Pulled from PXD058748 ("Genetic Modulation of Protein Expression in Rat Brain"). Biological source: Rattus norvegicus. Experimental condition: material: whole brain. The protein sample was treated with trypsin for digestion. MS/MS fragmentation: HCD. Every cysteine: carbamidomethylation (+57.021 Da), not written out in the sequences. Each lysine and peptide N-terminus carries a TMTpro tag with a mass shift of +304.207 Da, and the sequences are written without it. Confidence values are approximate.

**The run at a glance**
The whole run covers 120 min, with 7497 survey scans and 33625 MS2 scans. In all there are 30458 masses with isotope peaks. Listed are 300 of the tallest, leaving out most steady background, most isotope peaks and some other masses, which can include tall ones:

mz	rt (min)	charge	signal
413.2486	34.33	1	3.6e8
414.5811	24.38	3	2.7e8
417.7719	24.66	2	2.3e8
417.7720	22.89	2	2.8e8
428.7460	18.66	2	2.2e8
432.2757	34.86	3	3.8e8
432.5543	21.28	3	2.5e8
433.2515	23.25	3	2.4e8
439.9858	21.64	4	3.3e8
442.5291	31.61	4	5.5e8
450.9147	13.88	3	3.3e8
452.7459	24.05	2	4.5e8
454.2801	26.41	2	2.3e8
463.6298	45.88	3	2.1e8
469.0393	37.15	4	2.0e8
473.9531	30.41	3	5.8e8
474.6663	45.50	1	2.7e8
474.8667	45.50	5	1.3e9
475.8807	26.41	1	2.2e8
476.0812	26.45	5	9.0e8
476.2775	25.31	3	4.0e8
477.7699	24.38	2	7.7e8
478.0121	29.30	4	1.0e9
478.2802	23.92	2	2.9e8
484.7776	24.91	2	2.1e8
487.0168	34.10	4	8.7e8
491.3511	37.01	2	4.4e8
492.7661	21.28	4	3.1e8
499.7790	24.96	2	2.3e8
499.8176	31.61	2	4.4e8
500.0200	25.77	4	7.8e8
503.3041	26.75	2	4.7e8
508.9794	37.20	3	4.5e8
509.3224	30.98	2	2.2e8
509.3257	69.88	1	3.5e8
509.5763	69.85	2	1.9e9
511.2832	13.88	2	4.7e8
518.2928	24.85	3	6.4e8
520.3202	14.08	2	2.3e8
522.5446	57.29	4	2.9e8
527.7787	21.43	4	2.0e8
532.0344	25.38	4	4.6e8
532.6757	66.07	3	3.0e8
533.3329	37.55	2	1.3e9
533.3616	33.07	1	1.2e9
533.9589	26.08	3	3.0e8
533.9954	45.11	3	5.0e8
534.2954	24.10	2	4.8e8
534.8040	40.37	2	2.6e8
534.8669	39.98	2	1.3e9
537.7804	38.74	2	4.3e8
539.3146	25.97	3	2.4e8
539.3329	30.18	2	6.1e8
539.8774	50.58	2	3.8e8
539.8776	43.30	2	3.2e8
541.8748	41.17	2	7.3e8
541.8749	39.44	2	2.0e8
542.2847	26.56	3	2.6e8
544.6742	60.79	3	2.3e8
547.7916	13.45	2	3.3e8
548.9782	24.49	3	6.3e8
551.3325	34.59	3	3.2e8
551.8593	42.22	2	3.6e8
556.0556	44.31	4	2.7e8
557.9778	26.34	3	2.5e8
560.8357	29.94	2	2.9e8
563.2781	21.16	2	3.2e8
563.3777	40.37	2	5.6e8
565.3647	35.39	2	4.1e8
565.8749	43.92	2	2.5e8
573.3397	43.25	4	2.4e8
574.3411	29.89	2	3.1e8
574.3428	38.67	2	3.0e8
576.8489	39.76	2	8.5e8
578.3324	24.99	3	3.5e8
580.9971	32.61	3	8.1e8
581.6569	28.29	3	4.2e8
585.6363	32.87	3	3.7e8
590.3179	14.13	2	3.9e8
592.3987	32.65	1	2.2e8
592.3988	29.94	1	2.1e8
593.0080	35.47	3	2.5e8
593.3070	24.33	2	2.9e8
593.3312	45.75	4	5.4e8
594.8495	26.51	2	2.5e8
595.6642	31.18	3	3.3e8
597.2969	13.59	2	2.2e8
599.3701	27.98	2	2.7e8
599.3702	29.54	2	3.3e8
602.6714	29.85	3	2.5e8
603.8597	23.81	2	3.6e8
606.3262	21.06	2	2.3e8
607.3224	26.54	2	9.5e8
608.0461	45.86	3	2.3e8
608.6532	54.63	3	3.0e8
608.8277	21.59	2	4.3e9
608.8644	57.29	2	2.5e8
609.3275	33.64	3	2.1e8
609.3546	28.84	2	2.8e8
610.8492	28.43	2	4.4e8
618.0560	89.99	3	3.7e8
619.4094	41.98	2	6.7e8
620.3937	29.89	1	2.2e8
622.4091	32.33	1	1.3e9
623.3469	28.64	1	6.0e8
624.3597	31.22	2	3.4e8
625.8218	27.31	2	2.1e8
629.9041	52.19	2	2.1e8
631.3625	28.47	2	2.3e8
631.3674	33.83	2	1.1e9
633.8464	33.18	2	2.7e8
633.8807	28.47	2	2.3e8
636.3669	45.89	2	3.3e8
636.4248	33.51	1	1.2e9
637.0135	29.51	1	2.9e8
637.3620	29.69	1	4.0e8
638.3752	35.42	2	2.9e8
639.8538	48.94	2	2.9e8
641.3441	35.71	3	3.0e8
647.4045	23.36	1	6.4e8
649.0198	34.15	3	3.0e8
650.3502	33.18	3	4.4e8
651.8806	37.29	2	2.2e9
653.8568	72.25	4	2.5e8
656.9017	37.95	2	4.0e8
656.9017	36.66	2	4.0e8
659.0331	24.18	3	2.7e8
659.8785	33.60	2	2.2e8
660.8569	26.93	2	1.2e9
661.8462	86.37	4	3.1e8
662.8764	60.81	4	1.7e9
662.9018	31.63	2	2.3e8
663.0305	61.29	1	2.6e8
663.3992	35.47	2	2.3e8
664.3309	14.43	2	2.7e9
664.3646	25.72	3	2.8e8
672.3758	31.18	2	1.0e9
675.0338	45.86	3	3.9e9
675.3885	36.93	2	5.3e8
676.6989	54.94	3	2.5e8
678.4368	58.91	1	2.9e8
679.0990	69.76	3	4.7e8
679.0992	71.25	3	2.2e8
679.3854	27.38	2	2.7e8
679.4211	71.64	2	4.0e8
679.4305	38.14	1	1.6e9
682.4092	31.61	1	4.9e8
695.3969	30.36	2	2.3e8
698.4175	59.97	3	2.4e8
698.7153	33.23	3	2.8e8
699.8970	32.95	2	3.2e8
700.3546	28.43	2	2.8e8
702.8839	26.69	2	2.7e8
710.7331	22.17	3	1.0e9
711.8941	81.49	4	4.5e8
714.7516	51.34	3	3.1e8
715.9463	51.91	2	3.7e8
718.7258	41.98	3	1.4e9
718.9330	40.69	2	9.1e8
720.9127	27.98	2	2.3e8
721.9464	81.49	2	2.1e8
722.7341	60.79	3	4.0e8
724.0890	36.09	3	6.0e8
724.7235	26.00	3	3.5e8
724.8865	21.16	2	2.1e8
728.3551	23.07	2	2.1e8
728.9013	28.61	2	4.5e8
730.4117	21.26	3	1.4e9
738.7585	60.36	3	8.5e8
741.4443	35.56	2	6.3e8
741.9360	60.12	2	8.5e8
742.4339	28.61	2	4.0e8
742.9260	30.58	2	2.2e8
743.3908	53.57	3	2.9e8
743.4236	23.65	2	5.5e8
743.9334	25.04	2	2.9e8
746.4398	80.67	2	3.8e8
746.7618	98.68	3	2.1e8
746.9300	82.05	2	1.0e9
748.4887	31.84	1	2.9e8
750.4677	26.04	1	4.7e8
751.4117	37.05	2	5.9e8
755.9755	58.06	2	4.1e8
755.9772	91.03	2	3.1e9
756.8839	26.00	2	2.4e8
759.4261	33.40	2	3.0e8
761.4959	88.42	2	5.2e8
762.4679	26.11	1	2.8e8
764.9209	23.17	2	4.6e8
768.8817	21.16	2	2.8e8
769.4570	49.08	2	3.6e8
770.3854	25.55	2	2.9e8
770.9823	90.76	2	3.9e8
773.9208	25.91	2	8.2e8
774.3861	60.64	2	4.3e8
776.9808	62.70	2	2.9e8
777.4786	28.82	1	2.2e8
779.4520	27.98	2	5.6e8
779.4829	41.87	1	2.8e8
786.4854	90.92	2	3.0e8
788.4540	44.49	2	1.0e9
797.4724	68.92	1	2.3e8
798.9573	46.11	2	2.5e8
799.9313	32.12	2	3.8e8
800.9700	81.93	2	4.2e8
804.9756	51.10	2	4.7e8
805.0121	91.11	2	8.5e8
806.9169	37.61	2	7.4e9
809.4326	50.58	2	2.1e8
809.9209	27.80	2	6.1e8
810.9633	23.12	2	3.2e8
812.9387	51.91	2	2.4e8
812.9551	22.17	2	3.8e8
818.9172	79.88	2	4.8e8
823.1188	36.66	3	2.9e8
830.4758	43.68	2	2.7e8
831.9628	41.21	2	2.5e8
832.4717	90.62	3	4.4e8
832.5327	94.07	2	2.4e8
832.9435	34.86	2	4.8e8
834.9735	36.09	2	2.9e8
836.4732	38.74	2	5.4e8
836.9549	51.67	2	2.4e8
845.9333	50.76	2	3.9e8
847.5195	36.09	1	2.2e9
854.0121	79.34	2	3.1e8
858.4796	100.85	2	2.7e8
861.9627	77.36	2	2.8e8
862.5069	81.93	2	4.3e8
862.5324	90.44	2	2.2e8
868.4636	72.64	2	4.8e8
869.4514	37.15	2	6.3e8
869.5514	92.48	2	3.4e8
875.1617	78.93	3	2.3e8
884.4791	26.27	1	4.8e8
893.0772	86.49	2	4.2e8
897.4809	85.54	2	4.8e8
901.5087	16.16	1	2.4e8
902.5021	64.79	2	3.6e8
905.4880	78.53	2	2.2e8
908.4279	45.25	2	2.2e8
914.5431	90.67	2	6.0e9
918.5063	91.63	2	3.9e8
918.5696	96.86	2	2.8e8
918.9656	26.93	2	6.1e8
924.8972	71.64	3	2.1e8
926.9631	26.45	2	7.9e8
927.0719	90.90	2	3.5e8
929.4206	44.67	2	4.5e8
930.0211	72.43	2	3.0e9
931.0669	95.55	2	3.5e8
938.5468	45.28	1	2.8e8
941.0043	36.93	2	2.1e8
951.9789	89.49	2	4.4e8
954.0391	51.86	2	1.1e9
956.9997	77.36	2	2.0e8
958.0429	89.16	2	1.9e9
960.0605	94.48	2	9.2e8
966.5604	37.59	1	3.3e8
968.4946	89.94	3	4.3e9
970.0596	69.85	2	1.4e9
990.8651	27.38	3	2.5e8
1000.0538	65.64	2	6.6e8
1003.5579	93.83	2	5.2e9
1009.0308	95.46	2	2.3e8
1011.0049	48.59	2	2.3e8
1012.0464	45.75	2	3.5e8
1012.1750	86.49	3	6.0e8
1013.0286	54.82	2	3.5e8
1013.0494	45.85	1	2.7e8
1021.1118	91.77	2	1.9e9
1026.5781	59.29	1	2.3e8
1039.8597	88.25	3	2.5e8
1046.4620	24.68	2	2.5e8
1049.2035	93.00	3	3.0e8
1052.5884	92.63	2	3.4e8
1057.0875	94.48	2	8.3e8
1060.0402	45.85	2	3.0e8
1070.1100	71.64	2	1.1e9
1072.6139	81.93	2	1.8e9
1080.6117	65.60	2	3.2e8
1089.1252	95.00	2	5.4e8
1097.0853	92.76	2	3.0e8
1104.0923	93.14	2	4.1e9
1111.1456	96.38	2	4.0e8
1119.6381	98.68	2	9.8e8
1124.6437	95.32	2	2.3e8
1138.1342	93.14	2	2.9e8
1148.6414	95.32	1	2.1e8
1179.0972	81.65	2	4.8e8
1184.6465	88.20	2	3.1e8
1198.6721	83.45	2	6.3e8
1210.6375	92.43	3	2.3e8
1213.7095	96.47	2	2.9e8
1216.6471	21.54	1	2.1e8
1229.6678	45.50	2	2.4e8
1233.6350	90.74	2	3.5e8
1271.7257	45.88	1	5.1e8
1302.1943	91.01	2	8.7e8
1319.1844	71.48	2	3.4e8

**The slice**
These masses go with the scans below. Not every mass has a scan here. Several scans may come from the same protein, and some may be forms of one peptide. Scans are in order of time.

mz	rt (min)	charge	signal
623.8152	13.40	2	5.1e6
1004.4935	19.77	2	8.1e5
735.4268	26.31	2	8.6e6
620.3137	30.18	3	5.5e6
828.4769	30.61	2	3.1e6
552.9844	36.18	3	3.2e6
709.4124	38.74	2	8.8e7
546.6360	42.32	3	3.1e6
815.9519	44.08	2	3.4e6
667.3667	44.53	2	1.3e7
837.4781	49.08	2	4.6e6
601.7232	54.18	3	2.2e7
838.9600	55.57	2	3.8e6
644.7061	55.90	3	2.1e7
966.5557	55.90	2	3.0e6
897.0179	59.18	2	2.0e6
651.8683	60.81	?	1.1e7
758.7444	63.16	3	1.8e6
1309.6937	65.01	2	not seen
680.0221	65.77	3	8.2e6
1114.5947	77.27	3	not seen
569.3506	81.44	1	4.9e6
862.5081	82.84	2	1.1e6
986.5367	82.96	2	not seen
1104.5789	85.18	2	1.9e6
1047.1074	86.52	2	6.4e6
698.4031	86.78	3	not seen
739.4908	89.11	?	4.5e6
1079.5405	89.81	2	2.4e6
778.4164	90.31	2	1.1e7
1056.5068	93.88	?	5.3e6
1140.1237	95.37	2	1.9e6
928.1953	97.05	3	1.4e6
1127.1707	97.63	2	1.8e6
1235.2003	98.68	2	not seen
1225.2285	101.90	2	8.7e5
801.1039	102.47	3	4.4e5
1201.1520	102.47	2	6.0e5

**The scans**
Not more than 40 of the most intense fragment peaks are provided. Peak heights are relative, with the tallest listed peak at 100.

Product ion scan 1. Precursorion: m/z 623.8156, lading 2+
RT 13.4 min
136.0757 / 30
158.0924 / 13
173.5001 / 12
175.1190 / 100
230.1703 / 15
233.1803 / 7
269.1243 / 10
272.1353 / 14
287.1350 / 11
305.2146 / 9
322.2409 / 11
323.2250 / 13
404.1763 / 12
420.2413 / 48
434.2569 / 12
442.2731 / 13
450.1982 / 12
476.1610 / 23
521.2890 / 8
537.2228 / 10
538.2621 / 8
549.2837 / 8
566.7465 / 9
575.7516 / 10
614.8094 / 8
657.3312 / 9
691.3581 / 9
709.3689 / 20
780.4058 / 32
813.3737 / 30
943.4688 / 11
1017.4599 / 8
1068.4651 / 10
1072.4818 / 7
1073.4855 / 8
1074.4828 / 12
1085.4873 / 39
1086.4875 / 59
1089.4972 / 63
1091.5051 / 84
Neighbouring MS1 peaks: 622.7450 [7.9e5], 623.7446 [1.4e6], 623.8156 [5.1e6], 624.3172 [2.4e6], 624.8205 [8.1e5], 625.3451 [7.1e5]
What each peak is: 136.08 is imm Y; 158.09 is y1-NH3; 175.12 is y1; 287.14 is y2-NH3; 305.21 is whole tag; 434.26 is b1; 450.20 is y3-NH3; 521.29 is b2; 538.26 is y4; 614.81 is precursor-H2O++; 691.36 is b4-H2O; 709.37 is b4; 780.41 is b5; 813.37 is y7; 943.47 is b6
Peptide: ESSTAYER
Probability: 0.99
From: SKI3 subunit of superkiller complex (Skic3, D3ZL50)

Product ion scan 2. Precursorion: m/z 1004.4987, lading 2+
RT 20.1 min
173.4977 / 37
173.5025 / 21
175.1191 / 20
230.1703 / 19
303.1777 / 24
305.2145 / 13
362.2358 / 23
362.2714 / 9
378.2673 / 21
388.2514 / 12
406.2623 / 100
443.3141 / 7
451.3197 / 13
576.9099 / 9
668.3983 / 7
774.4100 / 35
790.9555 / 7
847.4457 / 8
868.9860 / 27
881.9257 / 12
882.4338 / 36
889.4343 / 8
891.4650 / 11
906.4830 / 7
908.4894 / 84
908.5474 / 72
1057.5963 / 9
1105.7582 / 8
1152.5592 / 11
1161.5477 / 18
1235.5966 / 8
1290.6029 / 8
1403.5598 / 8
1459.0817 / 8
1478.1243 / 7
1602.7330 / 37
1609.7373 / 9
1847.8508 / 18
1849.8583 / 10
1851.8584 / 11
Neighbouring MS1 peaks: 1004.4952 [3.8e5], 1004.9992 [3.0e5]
What each peak is: 175.12 is y1; 303.18 is y2; 305.21 is whole tag; 378.27 is a1; 406.26 is b1; 774.41 is y6; 847.45 is b5; 889.43 is y7; 1161.55 is y10; 1290.60 is y11; 1602.73 is y14
Peptide: TPSQEGSQDLTQEQR
Probability: 0.99
From: Peroxisomal ATPase PEX1 (Pex1, D3ZZB2)

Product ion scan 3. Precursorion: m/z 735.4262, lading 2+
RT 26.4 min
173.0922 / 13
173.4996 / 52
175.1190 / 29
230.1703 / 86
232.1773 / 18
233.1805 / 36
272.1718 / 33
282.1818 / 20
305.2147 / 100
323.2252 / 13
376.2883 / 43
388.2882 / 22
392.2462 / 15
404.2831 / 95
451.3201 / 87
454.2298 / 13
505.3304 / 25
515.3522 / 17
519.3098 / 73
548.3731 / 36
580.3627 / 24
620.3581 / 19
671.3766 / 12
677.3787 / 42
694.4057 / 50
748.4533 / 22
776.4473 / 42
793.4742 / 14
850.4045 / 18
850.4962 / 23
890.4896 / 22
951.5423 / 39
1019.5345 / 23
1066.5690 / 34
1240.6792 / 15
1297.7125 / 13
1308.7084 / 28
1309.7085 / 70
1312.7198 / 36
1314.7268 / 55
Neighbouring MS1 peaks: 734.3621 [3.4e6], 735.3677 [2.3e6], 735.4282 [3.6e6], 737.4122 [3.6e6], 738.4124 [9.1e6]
What each peak is: 305.21 is whole tag; 376.29 is a1; 404.28 is b1; 451.32 is y1; 519.31 is b2; 580.36 is y2; 620.36 is b3; 677.38 is b4; 694.41 is y3; 748.45 is a5; 776.45 is b5; 793.47 is y4; 850.50 is y5; 890.49 is b6; 951.54 is y6; 1019.53 is b7; 1066.57 is y7
Peptide: VDTGVNEK
Probability: 0.99
From: Pericentriolar material 1 (Pcm1, A0A8I5ZUW5)

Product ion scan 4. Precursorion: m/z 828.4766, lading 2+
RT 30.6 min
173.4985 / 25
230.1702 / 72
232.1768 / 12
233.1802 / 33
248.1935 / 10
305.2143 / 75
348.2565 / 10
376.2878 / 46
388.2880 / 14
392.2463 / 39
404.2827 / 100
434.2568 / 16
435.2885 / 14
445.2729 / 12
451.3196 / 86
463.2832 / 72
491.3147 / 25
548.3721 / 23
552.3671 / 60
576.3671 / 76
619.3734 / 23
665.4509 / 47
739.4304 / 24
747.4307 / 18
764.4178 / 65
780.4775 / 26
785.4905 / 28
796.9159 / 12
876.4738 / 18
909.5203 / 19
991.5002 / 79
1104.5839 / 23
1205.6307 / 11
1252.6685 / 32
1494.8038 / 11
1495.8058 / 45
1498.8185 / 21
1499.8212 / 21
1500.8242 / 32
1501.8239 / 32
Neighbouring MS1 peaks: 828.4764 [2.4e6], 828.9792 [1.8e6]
What each peak is: 305.21 is whole tag; 376.29 is a1; 404.28 is b1; 451.32 is y1; 491.31 is b2; 552.37 is y2; 619.37 is b3; 665.45 is y3; 747.43 is b4; 780.48 is y4; 876.47 is b5; 909.52 is y5; 991.50 is b6; 1104.58 is b7; 1205.63 is b8; 1252.67 is y8
Peptide: VSQQEDITK
Probability: 0.99
From: Inositol monophosphatase 1 (Impa1, P97697)

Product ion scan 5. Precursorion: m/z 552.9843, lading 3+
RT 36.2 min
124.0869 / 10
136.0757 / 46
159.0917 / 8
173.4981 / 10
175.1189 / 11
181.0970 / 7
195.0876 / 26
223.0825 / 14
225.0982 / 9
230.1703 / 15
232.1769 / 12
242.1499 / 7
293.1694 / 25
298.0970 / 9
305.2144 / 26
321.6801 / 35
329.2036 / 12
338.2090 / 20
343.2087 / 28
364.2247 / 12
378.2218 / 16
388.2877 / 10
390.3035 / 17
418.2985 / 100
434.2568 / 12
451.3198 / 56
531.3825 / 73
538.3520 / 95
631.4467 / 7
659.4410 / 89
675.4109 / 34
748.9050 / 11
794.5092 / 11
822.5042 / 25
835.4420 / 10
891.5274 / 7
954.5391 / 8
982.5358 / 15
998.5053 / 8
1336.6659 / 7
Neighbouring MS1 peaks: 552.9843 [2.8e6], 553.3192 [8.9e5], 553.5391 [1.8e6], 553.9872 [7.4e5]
What each peak is: 136.08 is imm Y; 225.10 is internal HS; 242.15 is internal IQ; 298.10 is internal CH; 305.21 is whole tag; 329.20 is y3-H2O++; 338.21 is y3++; 390.30 is a1; 418.30 is b1; 451.32 is y1; 531.38 is b2; 538.35 is y2; 631.45 is a3; 659.44 is b3; 675.41 is y3; 794.51 is a4; 822.50 is b4; 835.44 is y4; 954.54 is a5; 982.54 is b5; 998.51 is y5
Peptide: LIQYCHSK
Probability: 0.99
From: Aldo-keto reductase family 1 member B7 (Akr1b7, Q5RJP0)

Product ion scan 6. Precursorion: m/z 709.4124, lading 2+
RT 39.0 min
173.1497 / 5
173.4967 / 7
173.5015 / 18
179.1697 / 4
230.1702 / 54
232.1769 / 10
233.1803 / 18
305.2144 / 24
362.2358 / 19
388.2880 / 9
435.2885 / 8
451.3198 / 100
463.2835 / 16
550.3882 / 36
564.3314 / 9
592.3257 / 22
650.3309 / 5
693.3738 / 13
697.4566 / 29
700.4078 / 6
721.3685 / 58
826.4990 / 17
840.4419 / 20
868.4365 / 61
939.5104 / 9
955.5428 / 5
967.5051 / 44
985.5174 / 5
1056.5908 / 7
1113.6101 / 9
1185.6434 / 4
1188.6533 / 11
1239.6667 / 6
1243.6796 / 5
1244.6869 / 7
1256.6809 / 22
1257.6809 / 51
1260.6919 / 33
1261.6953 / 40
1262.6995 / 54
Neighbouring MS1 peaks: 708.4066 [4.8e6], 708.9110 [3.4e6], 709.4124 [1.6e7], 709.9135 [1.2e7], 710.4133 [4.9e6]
What each peak is: 305.21 is whole tag; 362.24 is b1; 435.29 is a2; 451.32 is y1; 463.28 is b2; 550.39 is y2; 564.33 is a3; 592.33 is b3; 693.37 is a4; 697.46 is y3; 700.41 is precursor-H2O++; 721.37 is b4; 826.50 is y4; 840.44 is a5; 868.44 is b5; 939.51 is a6; 955.54 is y5; 967.51 is b6; 1056.59 is y6
Peptide: GTEEFVK
Probability: 0.99
From: Sodium channel regulatory subunit beta-1 (Scn1b, Q00954)

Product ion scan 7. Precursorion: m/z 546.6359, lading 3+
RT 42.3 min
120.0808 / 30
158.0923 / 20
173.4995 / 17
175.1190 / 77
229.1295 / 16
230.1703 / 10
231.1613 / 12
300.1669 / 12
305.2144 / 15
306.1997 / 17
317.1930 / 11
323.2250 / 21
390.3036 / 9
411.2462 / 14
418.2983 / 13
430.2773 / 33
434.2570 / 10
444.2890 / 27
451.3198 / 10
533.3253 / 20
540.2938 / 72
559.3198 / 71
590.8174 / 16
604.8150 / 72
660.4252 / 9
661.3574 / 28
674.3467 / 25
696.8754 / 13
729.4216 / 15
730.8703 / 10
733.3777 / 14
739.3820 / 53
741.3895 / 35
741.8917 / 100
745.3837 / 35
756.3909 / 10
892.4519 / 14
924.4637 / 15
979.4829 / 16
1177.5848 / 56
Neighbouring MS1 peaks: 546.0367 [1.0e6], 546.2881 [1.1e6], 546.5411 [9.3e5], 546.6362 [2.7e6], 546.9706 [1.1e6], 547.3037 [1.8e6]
What each peak is: 120.08 is imm F; 158.09 is y1-NH3; 175.12 is y1; 229.13 is y2-NH3; 231.16 is b1++; 300.17 is y3-NH3; 305.21 is whole tag; 317.19 is y3; 430.28 is y4; 540.29 is b7++; 559.32 is y5; 604.82 is b8++; 661.36 is b9++; 674.35 is y6; 696.88 is b10++; 729.42 is b4-NH3; 745.38 is y7; 892.45 is y8; 979.48 is y9; 1177.58 is y11
Peptide: RPTSFADELAAR
Probability: 0.99
From: WASH complex subunit 2 (Washc2, Q80X08)

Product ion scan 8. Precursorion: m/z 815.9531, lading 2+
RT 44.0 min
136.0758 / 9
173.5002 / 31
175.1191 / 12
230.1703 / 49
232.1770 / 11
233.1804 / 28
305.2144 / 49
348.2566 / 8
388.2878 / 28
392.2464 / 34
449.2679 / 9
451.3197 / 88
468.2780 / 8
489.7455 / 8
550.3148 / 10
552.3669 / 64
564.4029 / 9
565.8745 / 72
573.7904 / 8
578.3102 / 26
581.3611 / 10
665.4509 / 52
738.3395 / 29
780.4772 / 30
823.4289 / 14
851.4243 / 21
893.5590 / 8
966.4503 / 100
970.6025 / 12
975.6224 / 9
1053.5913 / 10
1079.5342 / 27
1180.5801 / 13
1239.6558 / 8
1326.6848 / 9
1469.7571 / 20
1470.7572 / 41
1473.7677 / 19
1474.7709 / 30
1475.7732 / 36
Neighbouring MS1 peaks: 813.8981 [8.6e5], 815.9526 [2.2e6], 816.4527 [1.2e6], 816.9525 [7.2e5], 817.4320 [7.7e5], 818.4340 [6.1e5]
What each peak is: 305.21 is whole tag; 392.25 is b1; 449.27 is b2; 451.32 is y1; 550.31 is a3; 552.37 is y2; 578.31 is b3; 665.45 is y3; 738.34 is b4; 780.48 is y4; 823.43 is a5; 851.42 is b5; 893.56 is y5; 966.45 is b6; 1053.59 is y6; 1079.53 is b7; 1180.58 is b8; 1239.66 is y8
Peptide: SGECIDITK
Probability: 0.99
From: Very low-density lipoprotein receptor (Vldlr, P98166)

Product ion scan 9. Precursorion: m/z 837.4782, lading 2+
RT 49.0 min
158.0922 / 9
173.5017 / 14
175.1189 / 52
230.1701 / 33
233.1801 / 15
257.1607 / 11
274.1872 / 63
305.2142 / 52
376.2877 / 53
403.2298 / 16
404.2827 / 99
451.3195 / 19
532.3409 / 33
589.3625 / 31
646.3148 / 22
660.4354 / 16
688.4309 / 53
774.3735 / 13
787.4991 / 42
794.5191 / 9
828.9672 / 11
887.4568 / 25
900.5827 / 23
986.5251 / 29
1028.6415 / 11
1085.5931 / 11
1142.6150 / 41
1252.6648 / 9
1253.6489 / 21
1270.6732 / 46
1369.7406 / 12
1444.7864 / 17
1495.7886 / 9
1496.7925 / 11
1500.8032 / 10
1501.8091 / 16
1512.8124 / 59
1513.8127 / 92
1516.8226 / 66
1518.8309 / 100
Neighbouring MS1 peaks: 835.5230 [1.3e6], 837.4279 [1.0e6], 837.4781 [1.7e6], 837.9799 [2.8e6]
What each peak is: 158.09 is y1-NH3; 175.12 is y1; 257.16 is y2-NH3; 274.19 is y2; 305.21 is whole tag; 376.29 is a1; 403.23 is y3; 404.28 is b1; 532.34 is b2; 589.36 is b3; 646.31 is y6; 660.44 is a4; 688.43 is b4; 774.37 is y7; 787.50 is b5; 828.97 is precursor-NH3++; 887.46 is y8; 900.58 is b6; 986.53 is y9; 1028.64 is b7; 1085.59 is y10; 1142.62 is y11; 1252.66 is y12-H2O; 1253.65 is y12-NH3; 1270.67 is y12
Peptide: VQGVVLQGGEEVR
Probability: 0.99
From: Pyridine nucleotide-disulfide oxidoreductase domain-containing protein 2 (Pyroxd2, Q68FT3)

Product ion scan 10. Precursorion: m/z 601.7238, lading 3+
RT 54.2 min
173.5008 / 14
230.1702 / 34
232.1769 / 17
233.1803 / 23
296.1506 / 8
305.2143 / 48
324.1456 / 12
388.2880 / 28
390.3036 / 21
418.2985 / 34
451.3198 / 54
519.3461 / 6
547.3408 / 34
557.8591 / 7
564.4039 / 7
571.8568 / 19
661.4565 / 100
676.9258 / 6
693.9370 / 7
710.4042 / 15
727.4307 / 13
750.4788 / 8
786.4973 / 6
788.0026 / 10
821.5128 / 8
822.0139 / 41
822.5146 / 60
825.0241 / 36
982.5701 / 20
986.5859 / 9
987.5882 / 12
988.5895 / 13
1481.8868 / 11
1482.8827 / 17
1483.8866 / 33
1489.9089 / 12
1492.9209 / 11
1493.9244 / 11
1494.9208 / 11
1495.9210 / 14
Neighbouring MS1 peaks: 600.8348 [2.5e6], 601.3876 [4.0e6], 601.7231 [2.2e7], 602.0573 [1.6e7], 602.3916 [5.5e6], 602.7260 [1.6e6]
What each peak is: 305.21 is whole tag; 390.30 is a1; 418.30 is b1; 451.32 is y1; 519.35 is a2; 547.34 is b2; 564.40 is y2; 571.86 is b4++; 661.46 is y3; 676.93 is b6++; 710.40 is b3
Peptide: LEYKPIK
Probability: 0.99
From: Pyruvate carboxylase, mitochondrial (Pc, P52873)

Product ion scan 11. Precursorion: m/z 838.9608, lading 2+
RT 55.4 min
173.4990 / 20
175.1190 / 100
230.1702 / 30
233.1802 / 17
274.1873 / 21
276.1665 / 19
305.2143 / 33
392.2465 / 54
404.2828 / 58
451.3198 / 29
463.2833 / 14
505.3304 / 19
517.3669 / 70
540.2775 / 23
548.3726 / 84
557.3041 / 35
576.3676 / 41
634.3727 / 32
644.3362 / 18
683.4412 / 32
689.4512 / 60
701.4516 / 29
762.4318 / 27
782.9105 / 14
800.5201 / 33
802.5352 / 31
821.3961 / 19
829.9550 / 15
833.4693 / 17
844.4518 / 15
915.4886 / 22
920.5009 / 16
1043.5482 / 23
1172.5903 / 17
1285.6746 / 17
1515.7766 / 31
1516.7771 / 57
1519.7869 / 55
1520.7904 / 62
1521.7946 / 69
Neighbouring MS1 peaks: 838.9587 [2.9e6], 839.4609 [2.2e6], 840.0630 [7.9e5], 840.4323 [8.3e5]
What each peak is: 175.12 is y1; 305.21 is whole tag; 392.25 is b1; 505.33 is b2; 540.28 is y5-NH3; 557.30 is y5; 634.37 is b3; 644.34 is y6; 762.43 is b4; 829.96 is precursor-H2O++; 833.47 is b5; 844.45 is y8; 915.49 is y9; 920.50 is b6; 1043.55 is y10; 1172.59 is y11; 1285.67 is y12
Peptide: SLEQASLSPLGDR
Probability: 0.99
From: Interactor protein for cytohesin exchange factors 1 (Ipcef1, Q80VL0)

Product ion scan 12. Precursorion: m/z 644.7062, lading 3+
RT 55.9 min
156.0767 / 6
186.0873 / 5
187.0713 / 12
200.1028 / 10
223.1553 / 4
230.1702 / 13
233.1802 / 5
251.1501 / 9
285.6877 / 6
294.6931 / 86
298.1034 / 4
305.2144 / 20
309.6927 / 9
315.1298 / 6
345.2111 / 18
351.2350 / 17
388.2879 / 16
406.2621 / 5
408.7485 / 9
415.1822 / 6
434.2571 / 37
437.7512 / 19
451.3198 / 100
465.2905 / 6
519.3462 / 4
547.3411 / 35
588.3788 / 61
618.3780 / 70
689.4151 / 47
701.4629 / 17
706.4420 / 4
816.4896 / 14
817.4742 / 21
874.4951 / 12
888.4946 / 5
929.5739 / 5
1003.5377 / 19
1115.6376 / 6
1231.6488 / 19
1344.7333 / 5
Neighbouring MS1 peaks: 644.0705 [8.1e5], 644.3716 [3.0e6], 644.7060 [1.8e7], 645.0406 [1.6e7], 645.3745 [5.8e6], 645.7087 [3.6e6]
What each peak is: 186.09 is internal QG; 187.07 is internal GE; 200.10 is internal AQ; 223.16 is internal LH-CO; 251.15 is internal LH; 294.69 is y2++; 305.21 is whole tag; 315.13 is internal QGE; 351.24 is y3++; 406.26 is a1; 408.75 is y4++; 415.18 is internal GELD; 434.26 is b1; 451.32 is y1; 465.29 is y5++; 519.35 is a2; 547.34 is b2; 588.38 is y2; 618.38 is b3; 689.42 is b4; 701.46 is y3; 816.49 is y4; 817.47 is b5; 874.50 is b6; 929.57 is y5; 1003.54 is b7; 1115.64 is y7; 1231.65 is b9; 1344.73 is b10
Peptide: ELAAQGELDLHK
Probability: 0.99
From: Phosphodiesterase (Pde1a, A0A8I5Y792)

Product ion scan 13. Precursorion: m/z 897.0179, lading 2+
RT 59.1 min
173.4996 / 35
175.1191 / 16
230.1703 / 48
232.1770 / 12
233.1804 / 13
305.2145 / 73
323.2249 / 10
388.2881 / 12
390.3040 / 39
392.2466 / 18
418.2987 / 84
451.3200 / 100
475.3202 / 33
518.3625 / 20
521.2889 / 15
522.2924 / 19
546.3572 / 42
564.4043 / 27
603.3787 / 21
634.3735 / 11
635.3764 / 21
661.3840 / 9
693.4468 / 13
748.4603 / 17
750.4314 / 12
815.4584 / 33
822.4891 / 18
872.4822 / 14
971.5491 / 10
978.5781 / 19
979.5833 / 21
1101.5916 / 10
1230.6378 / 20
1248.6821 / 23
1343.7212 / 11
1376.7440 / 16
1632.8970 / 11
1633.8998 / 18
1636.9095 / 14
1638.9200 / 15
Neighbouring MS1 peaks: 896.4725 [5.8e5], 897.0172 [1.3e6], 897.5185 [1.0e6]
What each peak is: 305.21 is whole tag; 390.30 is a1; 418.30 is b1; 451.32 is y1; 475.32 is b2; 518.36 is a3; 546.36 is b3; 564.40 is y2; 603.38 is b4; 693.45 is y3; 815.46 is b6; 822.49 is y4; 872.48 is b7; 971.55 is b8; 978.58 is y6; 979.58 is y6 isotope
Peptide: LGAGPDGVEEIK
Probability: 0.99
From: a variant or close relative of Ribosomal protein S6 kinase alpha-1 (Rps6ka1, Q63531)

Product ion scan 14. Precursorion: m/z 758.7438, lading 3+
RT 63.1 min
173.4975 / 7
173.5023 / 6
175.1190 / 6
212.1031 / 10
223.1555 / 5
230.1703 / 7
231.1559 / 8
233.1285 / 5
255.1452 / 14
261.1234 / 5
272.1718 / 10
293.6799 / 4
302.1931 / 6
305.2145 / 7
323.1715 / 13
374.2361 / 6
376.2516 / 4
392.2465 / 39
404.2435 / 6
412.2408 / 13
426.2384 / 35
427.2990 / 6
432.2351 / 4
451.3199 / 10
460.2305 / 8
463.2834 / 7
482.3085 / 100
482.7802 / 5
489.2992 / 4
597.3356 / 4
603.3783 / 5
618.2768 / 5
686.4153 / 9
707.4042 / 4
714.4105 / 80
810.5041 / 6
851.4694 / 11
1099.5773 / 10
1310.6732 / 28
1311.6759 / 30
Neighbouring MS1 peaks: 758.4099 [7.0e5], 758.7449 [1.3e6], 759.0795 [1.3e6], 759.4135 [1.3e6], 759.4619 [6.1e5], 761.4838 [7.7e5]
What each peak is: 175.12 is y1; 212.10 is internal PN; 233.13 is internal PY-CO; 255.15 is y2-NH3; 261.12 is internal PY; 272.17 is y2; 305.21 is whole tag; 323.17 is internal PPQ; 392.25 is b1; 426.24 is b5++; 460.23 is internal PPQH; 482.31 is y4; 482.78 is b6++; 489.30 is b2; 597.34 is y5; 618.28 is internal PYLED; 686.42 is a4; 714.41 is b4; 851.47 is b5; 1099.58 is y9; 1310.67 is y11; 1311.68 is y11 isotope
Peptide: SPPQHIPNPYLEDPIPR
Probability: 0.99
From: RCG45278, isoform CRA_a (Jcad, A6K9F8)

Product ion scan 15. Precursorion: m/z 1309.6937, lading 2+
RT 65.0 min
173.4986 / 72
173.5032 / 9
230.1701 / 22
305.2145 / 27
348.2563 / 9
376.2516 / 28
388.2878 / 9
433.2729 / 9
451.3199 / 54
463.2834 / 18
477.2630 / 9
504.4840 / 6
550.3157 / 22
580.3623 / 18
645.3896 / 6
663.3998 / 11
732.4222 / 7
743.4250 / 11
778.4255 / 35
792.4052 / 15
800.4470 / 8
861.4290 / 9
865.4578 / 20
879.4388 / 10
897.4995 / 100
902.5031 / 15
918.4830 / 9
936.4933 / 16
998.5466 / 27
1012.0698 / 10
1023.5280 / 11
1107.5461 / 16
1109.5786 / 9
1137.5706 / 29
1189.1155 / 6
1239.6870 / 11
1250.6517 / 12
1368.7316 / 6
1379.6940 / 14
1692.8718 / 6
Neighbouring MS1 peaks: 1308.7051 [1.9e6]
What each peak is: 305.21 is whole tag; 348.26 is a1; 376.25 is b1; 451.32 is y1; 463.28 is b2; 550.32 is b3; 580.36 is y2; 645.39 is b4-H2O; 663.40 is b4; 743.43 is y3; 778.43 is b5; 800.45 is y4; 865.46 is b6; 897.50 is y5; 918.48 is b7-H2O; 936.49 is b7; 998.55 is y6; 1023.53 is b8; 1109.58 is y7-NH3; 1137.57 is b9; 1239.69 is y8; 1250.65 is b10; 1368.73 is y9; 1379.69 is b11
Peptide: ASSIDSASNIELQTPGYEK
Probability: 0.99
From: Lipopolysaccharide-responsive and beige-like anchor protein (Lrba, A0A0G2JYR4)

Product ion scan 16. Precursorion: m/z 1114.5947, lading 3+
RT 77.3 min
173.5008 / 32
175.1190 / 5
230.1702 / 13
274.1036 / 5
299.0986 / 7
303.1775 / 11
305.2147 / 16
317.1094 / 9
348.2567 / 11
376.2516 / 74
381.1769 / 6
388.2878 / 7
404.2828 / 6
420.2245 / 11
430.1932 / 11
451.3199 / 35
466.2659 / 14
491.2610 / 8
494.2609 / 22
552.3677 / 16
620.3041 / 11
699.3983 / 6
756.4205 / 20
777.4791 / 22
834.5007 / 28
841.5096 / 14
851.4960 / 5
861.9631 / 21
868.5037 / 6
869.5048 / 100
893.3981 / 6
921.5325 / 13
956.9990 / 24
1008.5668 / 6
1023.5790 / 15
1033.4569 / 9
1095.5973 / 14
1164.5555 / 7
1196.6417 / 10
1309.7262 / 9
What each peak is: 274.10 is internal ESG; 305.21 is whole tag; 348.26 is a1; 376.25 is b1; 381.18 is internal PPEG; 420.22 is internal PGPPA; 451.32 is y1; 491.26 is internal PGPPAA; 494.26 is internal PPEGL; 552.37 is y2; 699.40 is b4; 756.42 is b5; 777.48 is y4; 834.50 is y5; 841.51 is a6; 851.50 is b6-H2O; 869.50 is b6; 921.53 is y6; 1008.57 is y7; 1023.58 is b8; 1095.60 is y8; 1196.64 is y9; 1309.73 is y10
Peptide: APPEGLPGPPAAESGESALLTSSSGPQTK
Probability: 0.99
From: Formin 2 (Fmn2, A0A8I6AUE2)

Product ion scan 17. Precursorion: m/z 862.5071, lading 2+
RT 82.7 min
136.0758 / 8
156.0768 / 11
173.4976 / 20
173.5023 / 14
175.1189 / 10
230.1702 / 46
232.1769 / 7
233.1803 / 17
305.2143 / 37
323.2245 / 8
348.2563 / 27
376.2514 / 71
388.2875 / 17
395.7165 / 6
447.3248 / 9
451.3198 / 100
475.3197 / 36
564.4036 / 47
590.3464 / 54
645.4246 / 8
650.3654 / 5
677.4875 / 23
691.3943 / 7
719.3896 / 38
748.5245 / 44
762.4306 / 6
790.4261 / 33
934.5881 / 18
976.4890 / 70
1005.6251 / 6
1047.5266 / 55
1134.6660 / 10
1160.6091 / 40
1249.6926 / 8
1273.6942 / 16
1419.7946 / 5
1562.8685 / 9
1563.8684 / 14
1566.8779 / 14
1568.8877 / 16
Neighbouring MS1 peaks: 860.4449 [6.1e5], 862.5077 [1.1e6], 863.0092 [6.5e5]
What each peak is: 305.21 is whole tag; 348.26 is a1; 376.25 is b1; 447.32 is a2; 451.32 is y1; 475.32 is b2; 564.40 is y2; 590.35 is b3; 677.49 is y3; 691.39 is a4; 719.39 is b4; 748.52 is y4; 762.43 is a5; 790.43 is b5; 934.59 is y6; 976.49 is b7; 1005.63 is y7; 1047.53 is b8; 1134.67 is y8; 1160.61 is b9; 1249.69 is y9; 1273.69 is b10
Peptide: AVDEAADALLK
Probability: 0.99
From: MICOS complex subunit Mic60 (Immt, Q3KR86)

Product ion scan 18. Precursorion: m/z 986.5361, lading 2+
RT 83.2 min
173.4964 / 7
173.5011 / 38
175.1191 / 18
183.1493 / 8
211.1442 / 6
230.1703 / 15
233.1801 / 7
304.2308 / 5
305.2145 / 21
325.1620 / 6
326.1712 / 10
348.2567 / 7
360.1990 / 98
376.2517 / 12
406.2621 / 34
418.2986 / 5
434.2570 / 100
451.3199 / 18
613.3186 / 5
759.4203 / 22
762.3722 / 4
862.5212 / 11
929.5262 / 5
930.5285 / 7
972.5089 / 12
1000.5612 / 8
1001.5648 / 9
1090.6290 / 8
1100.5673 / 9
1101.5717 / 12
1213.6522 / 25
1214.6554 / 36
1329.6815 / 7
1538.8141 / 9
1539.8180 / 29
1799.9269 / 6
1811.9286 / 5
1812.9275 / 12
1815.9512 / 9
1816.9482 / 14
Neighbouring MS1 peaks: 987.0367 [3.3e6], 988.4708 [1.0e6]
What each peak is: 175.12 is y1; 183.15 is internal PL-CO; 211.14 is internal PL; 305.21 is whole tag; 326.17 is internal PLD; 360.20 is y3; 406.26 is a1; 434.26 is b1; 613.32 is internal PISSLD; 759.42 is b4; 762.37 is y7; 929.53 is b6; 972.51 is y9; 1000.56 is b7; 1001.56 is b7 isotope; 1100.57 is y11; 1213.65 is y12; 1214.66 is y12 isotope; 1538.81 is y15
Peptide: EPLDLGAPISSLDGQR
Probability: 0.99
From: Regulator of G-protein signaling 12 (Rgs12, O08774)

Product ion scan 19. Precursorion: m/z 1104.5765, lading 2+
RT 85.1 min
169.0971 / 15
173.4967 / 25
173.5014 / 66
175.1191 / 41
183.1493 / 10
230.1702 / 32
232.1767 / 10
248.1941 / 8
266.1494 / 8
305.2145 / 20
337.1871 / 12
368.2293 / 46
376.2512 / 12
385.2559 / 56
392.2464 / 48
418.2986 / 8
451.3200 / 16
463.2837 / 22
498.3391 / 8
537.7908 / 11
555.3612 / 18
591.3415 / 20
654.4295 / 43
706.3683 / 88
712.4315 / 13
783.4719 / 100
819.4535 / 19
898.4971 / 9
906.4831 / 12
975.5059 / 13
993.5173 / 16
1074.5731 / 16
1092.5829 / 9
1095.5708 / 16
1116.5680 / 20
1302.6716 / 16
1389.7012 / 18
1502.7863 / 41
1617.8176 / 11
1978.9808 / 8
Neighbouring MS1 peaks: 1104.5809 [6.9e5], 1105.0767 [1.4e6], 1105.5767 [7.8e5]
What each peak is: 175.12 is y1; 305.21 is whole tag; 368.23 is y3-NH3; 385.26 is y3; 392.25 is b1; 463.28 is b2; 498.34 is y4; 555.36 is y5; 591.34 is b3; 654.43 is y6; 706.37 is b4; 783.47 is y7; 819.45 is b5; 898.50 is y8; 906.48 is b6; 975.51 is b7-H2O; 993.52 is b7; 1074.57 is b8-H2O; 1092.58 is b8; 1095.57 is precursor-H2O++; 1116.57 is y10; 1302.67 is y12; 1389.70 is y13; 1502.79 is y14; 1617.82 is y15
Peptide: SAQDLSSVSMDEVGIPLR
Probability: 0.99
From: RCG57450 (rCG_57450, A6JH59)

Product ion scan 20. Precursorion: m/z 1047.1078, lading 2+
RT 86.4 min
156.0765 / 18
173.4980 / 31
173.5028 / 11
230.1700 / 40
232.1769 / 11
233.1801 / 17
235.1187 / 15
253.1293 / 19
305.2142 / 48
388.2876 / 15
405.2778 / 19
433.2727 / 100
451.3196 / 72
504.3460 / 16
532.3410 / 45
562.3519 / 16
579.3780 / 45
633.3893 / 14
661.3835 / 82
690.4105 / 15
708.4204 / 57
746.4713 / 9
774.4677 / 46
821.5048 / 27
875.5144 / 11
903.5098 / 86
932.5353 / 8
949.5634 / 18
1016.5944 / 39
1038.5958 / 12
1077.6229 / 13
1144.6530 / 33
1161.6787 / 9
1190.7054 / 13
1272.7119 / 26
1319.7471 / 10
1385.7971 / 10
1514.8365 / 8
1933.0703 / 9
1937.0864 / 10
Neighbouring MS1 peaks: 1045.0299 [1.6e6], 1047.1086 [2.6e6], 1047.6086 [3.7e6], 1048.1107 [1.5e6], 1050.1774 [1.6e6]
What each peak is: 305.21 is whole tag; 405.28 is a1; 433.27 is b1; 451.32 is y1; 504.35 is a2; 532.34 is b2; 562.35 is y2-NH3; 579.38 is y2; 633.39 is a3; 661.38 is b3; 690.41 is y3-H2O; 708.42 is y3; 746.47 is a4; 774.47 is b4; 821.50 is y4; 875.51 is a5; 903.51 is b5; 932.54 is y5-NH3; 949.56 is y5; 1016.59 is b6; 1038.60 is precursor-NH3++; 1077.62 is y6; 1144.65 is b7; 1190.71 is y7; 1272.71 is b8; 1319.75 is y8; 1385.80 is b9; 1514.84 is b10
Peptide: QVELELQQIEQK
Probability: 0.99
From: Vacuolar protein sorting-associated protein 52 homolog (Vps52, O55166)

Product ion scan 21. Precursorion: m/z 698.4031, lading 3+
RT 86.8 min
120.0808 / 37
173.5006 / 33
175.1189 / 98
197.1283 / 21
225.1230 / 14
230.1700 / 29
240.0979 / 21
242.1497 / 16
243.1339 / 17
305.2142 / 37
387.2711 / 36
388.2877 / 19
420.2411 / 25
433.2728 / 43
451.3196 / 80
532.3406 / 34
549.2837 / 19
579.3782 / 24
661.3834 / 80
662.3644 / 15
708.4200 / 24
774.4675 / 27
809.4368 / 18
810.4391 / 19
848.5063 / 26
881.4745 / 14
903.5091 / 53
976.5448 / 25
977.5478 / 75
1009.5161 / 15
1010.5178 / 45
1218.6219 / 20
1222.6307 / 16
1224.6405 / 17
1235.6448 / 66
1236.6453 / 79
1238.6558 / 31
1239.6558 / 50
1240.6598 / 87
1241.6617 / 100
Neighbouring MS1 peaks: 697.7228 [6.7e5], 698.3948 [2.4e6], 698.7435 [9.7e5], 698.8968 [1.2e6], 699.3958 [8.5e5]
The same neutral mass as scan 20, in a different charge state and at about the same time. Recurring here: scan 20's b1, b2, b3, b4, b5, y1, y2 and y3.
What each peak is: 305.21 is whole tag; 433.27 is b1; 451.32 is y1; 532.34 is b2; 579.38 is y2; 661.38 is b3; 708.42 is y3; 774.47 is b4; 903.51 is b5
Peptide: QVELELQQIEQK
Probability: 0.90
From: Vacuolar protein sorting-associated protein 52 homolog (Vps52, O55166)

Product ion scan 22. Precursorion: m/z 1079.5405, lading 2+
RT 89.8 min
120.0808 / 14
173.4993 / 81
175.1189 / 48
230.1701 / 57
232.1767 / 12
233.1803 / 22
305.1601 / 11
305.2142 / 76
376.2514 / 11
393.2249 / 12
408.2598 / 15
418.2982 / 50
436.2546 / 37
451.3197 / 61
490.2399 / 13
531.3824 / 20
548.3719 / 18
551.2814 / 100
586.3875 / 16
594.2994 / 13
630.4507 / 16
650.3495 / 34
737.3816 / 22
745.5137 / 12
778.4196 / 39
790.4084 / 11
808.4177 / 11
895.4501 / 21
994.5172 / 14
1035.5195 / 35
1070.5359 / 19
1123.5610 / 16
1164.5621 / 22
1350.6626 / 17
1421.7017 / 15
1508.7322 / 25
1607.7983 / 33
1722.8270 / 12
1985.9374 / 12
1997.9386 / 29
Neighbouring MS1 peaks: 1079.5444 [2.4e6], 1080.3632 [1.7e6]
What each peak is: 120.08 is imm F; 175.12 is y1; 305.16 is y2-NH3; 305.21 is whole tag; 393.22 is y3; 408.26 is a1; 436.25 is b1; 490.24 is y4-NH3; 551.28 is b2; 594.30 is y5; 650.35 is b3; 737.38 is b4; 778.42 is y7; 790.41 is b5-H2O; 808.42 is b5; 895.45 is b6; 994.52 is b7; 1035.52 is y9; 1070.54 is precursor-H2O++; 1123.56 is b8; 1164.56 is y10; 1350.66 is y12; 1421.70 is y13; 1508.73 is y14; 1607.80 is y15; 1722.83 is y16
Peptide: MDVSASVEQEALSNAFR
Probability: 0.99
From: non-specific serine/threonine protein kinase (Ttbk1, A0A8I5ZQS3)

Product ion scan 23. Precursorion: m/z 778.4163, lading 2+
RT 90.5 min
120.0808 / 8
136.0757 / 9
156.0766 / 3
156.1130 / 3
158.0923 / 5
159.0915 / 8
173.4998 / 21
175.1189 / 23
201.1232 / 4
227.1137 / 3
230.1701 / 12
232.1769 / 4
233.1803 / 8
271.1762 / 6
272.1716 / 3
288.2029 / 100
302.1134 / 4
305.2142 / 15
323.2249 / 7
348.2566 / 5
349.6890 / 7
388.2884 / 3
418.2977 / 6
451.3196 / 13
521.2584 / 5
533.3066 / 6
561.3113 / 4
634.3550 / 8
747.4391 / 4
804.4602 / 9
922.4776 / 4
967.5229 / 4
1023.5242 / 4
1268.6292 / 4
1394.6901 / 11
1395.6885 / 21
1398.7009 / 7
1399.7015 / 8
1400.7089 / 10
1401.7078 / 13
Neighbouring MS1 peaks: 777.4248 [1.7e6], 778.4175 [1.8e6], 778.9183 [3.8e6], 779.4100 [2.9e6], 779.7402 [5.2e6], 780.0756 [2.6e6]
What each peak is: 136.08 is imm Y; 158.09 is y1-NH3; 159.09 is imm W; 175.12 is y1; 271.18 is y2-NH3; 288.20 is y2; 302.11 is internal WD; 305.21 is whole tag; 533.31 is b2; 634.36 is b3; 747.44 is b4; 804.46 is b5; 922.48 is y7; 967.52 is b6; 1023.52 is y8; 1268.63 is b8
Peptide: PMTLGYWDIR
Probability: 0.99
From: Glutathione S-transferase Mu 7 (Gstm7, P08009) (or a close relative)

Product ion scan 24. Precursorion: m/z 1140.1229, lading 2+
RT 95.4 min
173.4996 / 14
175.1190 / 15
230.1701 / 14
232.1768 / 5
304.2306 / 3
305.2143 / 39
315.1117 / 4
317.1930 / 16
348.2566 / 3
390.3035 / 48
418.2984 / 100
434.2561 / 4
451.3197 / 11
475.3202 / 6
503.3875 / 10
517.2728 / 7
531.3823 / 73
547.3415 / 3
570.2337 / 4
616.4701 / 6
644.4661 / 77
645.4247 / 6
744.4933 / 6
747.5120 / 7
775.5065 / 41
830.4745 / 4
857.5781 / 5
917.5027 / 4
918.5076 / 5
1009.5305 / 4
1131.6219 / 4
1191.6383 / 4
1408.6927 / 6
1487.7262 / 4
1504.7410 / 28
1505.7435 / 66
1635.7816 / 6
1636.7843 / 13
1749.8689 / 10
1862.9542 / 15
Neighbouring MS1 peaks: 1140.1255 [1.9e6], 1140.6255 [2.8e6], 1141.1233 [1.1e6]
What each peak is: 175.12 is y1; 305.21 is whole tag; 315.11 is internal PGC; 317.19 is y3; 390.30 is a1; 418.30 is b1; 503.39 is a2; 517.27 is y5; 531.38 is b2; 616.47 is a3; 644.47 is b3; 747.51 is a4; 775.51 is b4; 830.47 is y8; 917.50 is y9; 1487.73 is y15-NH3; 1504.74 is y15; 1635.78 is y16
Peptide: IILMPGCSSVSTLVAEAAR
Probability: 0.99
From: Gamma-aminobutyric acid type B receptor subunit 1 (Gabbr1, Q9Z0U4)

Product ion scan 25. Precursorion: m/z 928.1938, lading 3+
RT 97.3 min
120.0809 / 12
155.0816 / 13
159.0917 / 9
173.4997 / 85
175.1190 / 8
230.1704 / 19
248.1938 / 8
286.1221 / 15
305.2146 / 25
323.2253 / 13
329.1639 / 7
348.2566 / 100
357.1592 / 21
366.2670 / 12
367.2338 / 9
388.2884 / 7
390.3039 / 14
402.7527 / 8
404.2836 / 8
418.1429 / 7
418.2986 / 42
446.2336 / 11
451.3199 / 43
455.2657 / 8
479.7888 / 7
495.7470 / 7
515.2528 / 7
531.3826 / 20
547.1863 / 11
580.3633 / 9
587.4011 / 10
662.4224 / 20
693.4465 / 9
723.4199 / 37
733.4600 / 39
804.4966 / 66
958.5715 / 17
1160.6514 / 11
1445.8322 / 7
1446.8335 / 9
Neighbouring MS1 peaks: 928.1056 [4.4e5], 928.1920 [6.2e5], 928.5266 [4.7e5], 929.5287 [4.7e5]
What each peak is: 120.08 is imm F; 286.12 is internal PGM; 305.21 is whole tag; 357.16 is internal APGM; 390.30 is a1; 418.30 is b1; 451.32 is y1; 455.27 is internal IPPF; 531.38 is b2; 580.36 is y2; 662.42 is b3; 693.45 is y3; 733.46 is b4; 804.50 is b5; 958.57 is b7; 1160.65 is b9; 1445.83 is y10-CH4SO; 1446.83 is y10-CH4SO isotope
Peptide: ILMAAPGMAIPPFIM[+15.9949]NTLEK
Probability: 0.95
From: Sidoreflexin (Sfxn1, A0A8I6AC07)

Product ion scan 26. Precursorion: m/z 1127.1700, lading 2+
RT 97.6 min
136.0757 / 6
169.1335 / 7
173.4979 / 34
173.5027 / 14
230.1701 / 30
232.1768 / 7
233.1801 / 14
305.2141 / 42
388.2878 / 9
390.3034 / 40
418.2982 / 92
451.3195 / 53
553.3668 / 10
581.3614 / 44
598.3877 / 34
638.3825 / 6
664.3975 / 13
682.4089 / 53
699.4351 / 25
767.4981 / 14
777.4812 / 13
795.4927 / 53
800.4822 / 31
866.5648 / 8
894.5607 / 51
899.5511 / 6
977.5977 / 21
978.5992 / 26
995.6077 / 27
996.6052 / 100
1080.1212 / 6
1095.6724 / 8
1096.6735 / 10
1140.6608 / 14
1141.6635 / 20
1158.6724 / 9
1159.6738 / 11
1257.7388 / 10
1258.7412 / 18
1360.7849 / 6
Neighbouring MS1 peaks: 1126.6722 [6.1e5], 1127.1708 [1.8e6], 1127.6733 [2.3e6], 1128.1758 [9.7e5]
What each peak is: 136.08 is imm Y; 305.21 is whole tag; 390.30 is a1; 418.30 is b1; 451.32 is y1; 553.37 is a2; 581.36 is b2; 598.39 is y2; 664.40 is b3-H2O; 682.41 is b3; 699.44 is y3; 767.50 is a4; 777.48 is b4-H2O; 795.49 is b4; 800.48 is y4; 866.56 is a5; 894.56 is b5; 899.55 is y5; 977.60 is b6-H2O; 978.60 is y6-H2O; 995.61 is b6; 996.61 is y6; 1095.67 is y7; 1096.67 is y7 isotope; 1140.66 is b7-H2O; 1141.66 is b7-H2O isotope; 1158.67 is b7; 1159.67 is b7 isotope; 1257.74 is b8; 1258.74 is y8
Peptide: LYTLVTYVPVTTFK
Probability: 0.99
From: Large ribosomal subunit protein eL31 (Rpl31, P62902)

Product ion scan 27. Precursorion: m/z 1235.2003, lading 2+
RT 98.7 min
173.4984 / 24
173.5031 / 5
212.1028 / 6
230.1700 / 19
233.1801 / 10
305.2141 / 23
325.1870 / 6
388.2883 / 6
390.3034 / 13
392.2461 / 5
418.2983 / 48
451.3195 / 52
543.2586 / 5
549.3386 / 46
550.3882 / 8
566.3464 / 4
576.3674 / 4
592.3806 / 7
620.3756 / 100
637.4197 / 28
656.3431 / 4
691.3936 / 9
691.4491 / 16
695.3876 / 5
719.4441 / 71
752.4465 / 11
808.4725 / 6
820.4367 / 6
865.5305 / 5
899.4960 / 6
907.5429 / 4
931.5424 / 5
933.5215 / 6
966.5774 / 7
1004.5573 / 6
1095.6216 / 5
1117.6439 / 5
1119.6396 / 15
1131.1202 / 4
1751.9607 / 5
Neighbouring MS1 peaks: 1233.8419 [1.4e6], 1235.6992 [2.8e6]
What each peak is: 212.10 is internal PN; 305.21 is whole tag; 325.19 is internal PNL; 390.30 is a1; 418.30 is b1; 451.32 is y1; 543.26 is internal PNLSM; 549.34 is b2; 550.39 is y2; 592.38 is a3; 620.38 is b3; 637.42 is y3; 656.34 is internal PNLSML; 691.45 is a4; 719.44 is b4; 752.45 is y4; 865.53 is y5; 966.58 is y6; 1095.62 is y7
Peptide: LMAVPNLSMLETIDSVK
Probability: 0.99
From: Pyridoxal phosphate homeostasis protein (Plpbp, A0ABK0LN13)

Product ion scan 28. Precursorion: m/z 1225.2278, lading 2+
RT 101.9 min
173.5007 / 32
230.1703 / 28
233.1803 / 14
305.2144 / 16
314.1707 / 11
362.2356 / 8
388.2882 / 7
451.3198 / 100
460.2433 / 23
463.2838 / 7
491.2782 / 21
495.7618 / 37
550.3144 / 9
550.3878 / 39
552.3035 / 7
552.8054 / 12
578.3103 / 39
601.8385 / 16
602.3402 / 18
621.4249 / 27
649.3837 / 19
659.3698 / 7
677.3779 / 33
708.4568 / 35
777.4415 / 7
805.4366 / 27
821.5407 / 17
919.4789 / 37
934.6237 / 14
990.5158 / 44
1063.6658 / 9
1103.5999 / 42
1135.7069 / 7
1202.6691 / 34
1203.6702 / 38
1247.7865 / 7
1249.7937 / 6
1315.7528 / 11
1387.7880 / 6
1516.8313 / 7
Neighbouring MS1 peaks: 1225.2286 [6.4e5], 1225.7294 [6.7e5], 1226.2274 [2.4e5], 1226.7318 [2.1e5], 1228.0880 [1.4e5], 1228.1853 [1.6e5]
What each peak is: 305.21 is whole tag; 314.17 is internal LAE; 362.24 is b1; 451.32 is y1; 463.28 is a2; 491.28 is b2; 550.31 is a3; 550.39 is y2; 578.31 is b3; 621.42 is y3; 649.38 is a4; 659.37 is b4-H2O; 677.38 is b4; 708.46 is y4; 777.44 is a5; 805.44 is b5; 821.54 is y5; 919.48 is b6; 934.62 is y6; 990.52 is b7; 1063.67 is y7; 1103.60 is b8; 1202.67 is b9; 1203.67 is b9 isotope; 1247.79 is y9; 1315.75 is b10
Peptide: GESVQNALVLAELLSAVK
Probability: 0.99
From: Transmembrane protein 87A (Predicted) (Tmem87a, A6HPI7)

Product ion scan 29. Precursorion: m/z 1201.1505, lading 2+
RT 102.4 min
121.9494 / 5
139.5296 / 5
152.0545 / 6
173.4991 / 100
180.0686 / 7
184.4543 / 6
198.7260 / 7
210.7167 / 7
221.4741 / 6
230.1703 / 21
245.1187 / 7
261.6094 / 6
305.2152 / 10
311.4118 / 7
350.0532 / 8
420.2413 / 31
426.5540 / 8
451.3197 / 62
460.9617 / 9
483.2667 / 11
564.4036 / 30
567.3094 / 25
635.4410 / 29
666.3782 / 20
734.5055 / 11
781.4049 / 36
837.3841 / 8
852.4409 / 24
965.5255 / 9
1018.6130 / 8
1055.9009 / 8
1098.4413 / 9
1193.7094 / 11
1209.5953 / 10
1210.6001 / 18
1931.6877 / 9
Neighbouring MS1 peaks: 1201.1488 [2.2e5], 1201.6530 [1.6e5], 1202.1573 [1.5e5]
What each peak is: 305.22 is whole tag; 420.24 is b1; 451.32 is y1; 564.40 is y2; 567.31 is b2; 635.44 is y3; 666.38 is b3; 734.51 is y4; 781.40 is b4; 852.44 is b5; 965.53 is b6; 1209.60 is b8
Peptide: DFVDALEDSLEEVALK
Probability: 0.99
From: Pre-B-cell leukemia transcription factor-interacting protein 1 (Pbxip1, A2VD12)

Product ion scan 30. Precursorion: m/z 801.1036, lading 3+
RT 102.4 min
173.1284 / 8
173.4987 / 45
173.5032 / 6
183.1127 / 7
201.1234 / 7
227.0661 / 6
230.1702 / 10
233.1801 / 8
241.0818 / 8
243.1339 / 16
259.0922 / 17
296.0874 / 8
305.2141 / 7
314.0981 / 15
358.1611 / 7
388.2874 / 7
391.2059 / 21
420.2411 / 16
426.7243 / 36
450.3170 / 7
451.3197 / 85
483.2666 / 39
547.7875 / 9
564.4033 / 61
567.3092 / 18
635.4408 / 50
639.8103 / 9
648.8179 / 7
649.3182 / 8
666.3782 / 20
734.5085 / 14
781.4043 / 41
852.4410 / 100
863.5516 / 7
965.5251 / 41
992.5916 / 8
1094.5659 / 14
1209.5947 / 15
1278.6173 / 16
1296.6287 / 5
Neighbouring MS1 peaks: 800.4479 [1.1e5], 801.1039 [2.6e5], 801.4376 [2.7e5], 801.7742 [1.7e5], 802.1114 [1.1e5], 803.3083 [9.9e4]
The same neutral mass as scan 29, at another charge and at about the same time. Shared peaks include scan 29's b4, b5, b6, b8, y1, y2, y3 and y4.
What each peak is: 173.13 is internal SL-CO; 183.11 is internal SL-H2O; 201.12 is internal SL; 241.08 is internal EE-H2O; 243.13 is internal LE; 259.09 is internal EE; 305.21 is whole tag; 358.16 is internal LED; 420.24 is b1; 451.32 is y1; 564.40 is y2; 567.31 is b2; 635.44 is y3; 666.38 is b3; 734.51 is y4; 781.40 is b4; 852.44 is b5; 863.55 is y5; 965.53 is b6; 992.59 is y6; 1094.57 is b7; 1209.59 is b8; 1278.62 is b9-H2O; 1296.63 is b9
Peptide: DFVDALEDSLEEVALK
Probability: 0.99
From: Pre-B-cell leukemia transcription factor-interacting protein 1 (Pbxip1, A2VD12)

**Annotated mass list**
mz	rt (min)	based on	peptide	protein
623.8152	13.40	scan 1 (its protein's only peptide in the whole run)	ESSTAYER	Skic3 (rests on one peptide)
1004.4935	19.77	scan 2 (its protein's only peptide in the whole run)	TPSQEGSQDLTQEQR	Pex1 (rests on one peptide)
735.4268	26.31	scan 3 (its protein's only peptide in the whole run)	VDTGVNEK	Pcm1 (rests on one peptide)
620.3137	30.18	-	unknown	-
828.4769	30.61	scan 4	VSQQEDITK	Impa1
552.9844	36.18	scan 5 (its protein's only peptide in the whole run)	LIQYCHSK	Akr1b7 (rests on one peptide)
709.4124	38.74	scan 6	GTEEFVK	Scn1b
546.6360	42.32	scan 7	RPTSFADELAAR	Washc2
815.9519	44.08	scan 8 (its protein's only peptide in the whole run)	SGECIDITK	Vldlr (rests on one peptide)
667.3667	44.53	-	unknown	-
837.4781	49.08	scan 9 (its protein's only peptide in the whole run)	VQGVVLQGGEEVR	Pyroxd2 (rests on one peptide)
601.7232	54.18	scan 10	LEYKPIK	Pc
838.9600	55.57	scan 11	SLEQASLSPLGDR	Ipcef1
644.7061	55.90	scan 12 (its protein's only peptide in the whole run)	ELAAQGELDLHK	Pde1a (rests on one peptide)
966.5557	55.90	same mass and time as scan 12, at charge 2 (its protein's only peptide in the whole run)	ELAAQGELDLHK	Pde1a (rests on one peptide)
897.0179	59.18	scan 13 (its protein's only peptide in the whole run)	LGAGPDGVEEIK	a variant or close relative of Rps6ka1 (rests on one peptide)
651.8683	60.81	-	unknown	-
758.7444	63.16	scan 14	SPPQHIPNPYLEDPIPR	Jcad
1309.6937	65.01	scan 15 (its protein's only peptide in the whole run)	ASSIDSASNIELQTPGYEK	Lrba (rests on one peptide)
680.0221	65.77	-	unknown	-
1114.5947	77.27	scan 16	APPEGLPGPPAAESGESALLTSSSGPQTK	Fmn2
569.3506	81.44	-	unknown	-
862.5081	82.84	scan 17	AVDEAADALLK	Immt
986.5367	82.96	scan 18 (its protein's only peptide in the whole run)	EPLDLGAPISSLDGQR	Rgs12 (rests on one peptide)
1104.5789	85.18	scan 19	SAQDLSSVSMDEVGIPLR	RCG57450 (A6JH59)
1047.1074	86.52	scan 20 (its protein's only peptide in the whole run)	QVELELQQIEQK	Vps52 (rests on one peptide)
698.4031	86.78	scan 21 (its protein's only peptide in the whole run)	QVELELQQIEQK	Vps52 (rests on one peptide)
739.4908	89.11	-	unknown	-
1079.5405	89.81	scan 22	MDVSASVEQEALSNAFR	Ttbk1
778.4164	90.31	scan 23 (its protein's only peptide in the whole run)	PMTLGYWDIR	Gstm7 (or a close relative) (rests on one peptide)
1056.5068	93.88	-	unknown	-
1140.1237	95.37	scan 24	IILMPGCSSVSTLVAEAAR	Gabbr1
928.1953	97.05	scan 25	ILMAAPGMAIPPFIM[+15.9949]NTLEK	Sfxn1
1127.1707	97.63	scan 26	LYTLVTYVPVTTFK	Rpl31
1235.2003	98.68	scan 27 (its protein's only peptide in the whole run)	LMAVPNLSMLETIDSVK	Plpbp (rests on one peptide)
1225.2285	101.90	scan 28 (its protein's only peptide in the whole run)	GESVQNALVLAELLSAVK	Tmem87a (rests on one peptide)
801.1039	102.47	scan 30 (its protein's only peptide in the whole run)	DFVDALEDSLEEVALK	Pbxip1 (rests on one peptide)
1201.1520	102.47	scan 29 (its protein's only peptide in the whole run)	DFVDALEDSLEEVALK	Pbxip1 (rests on one peptide)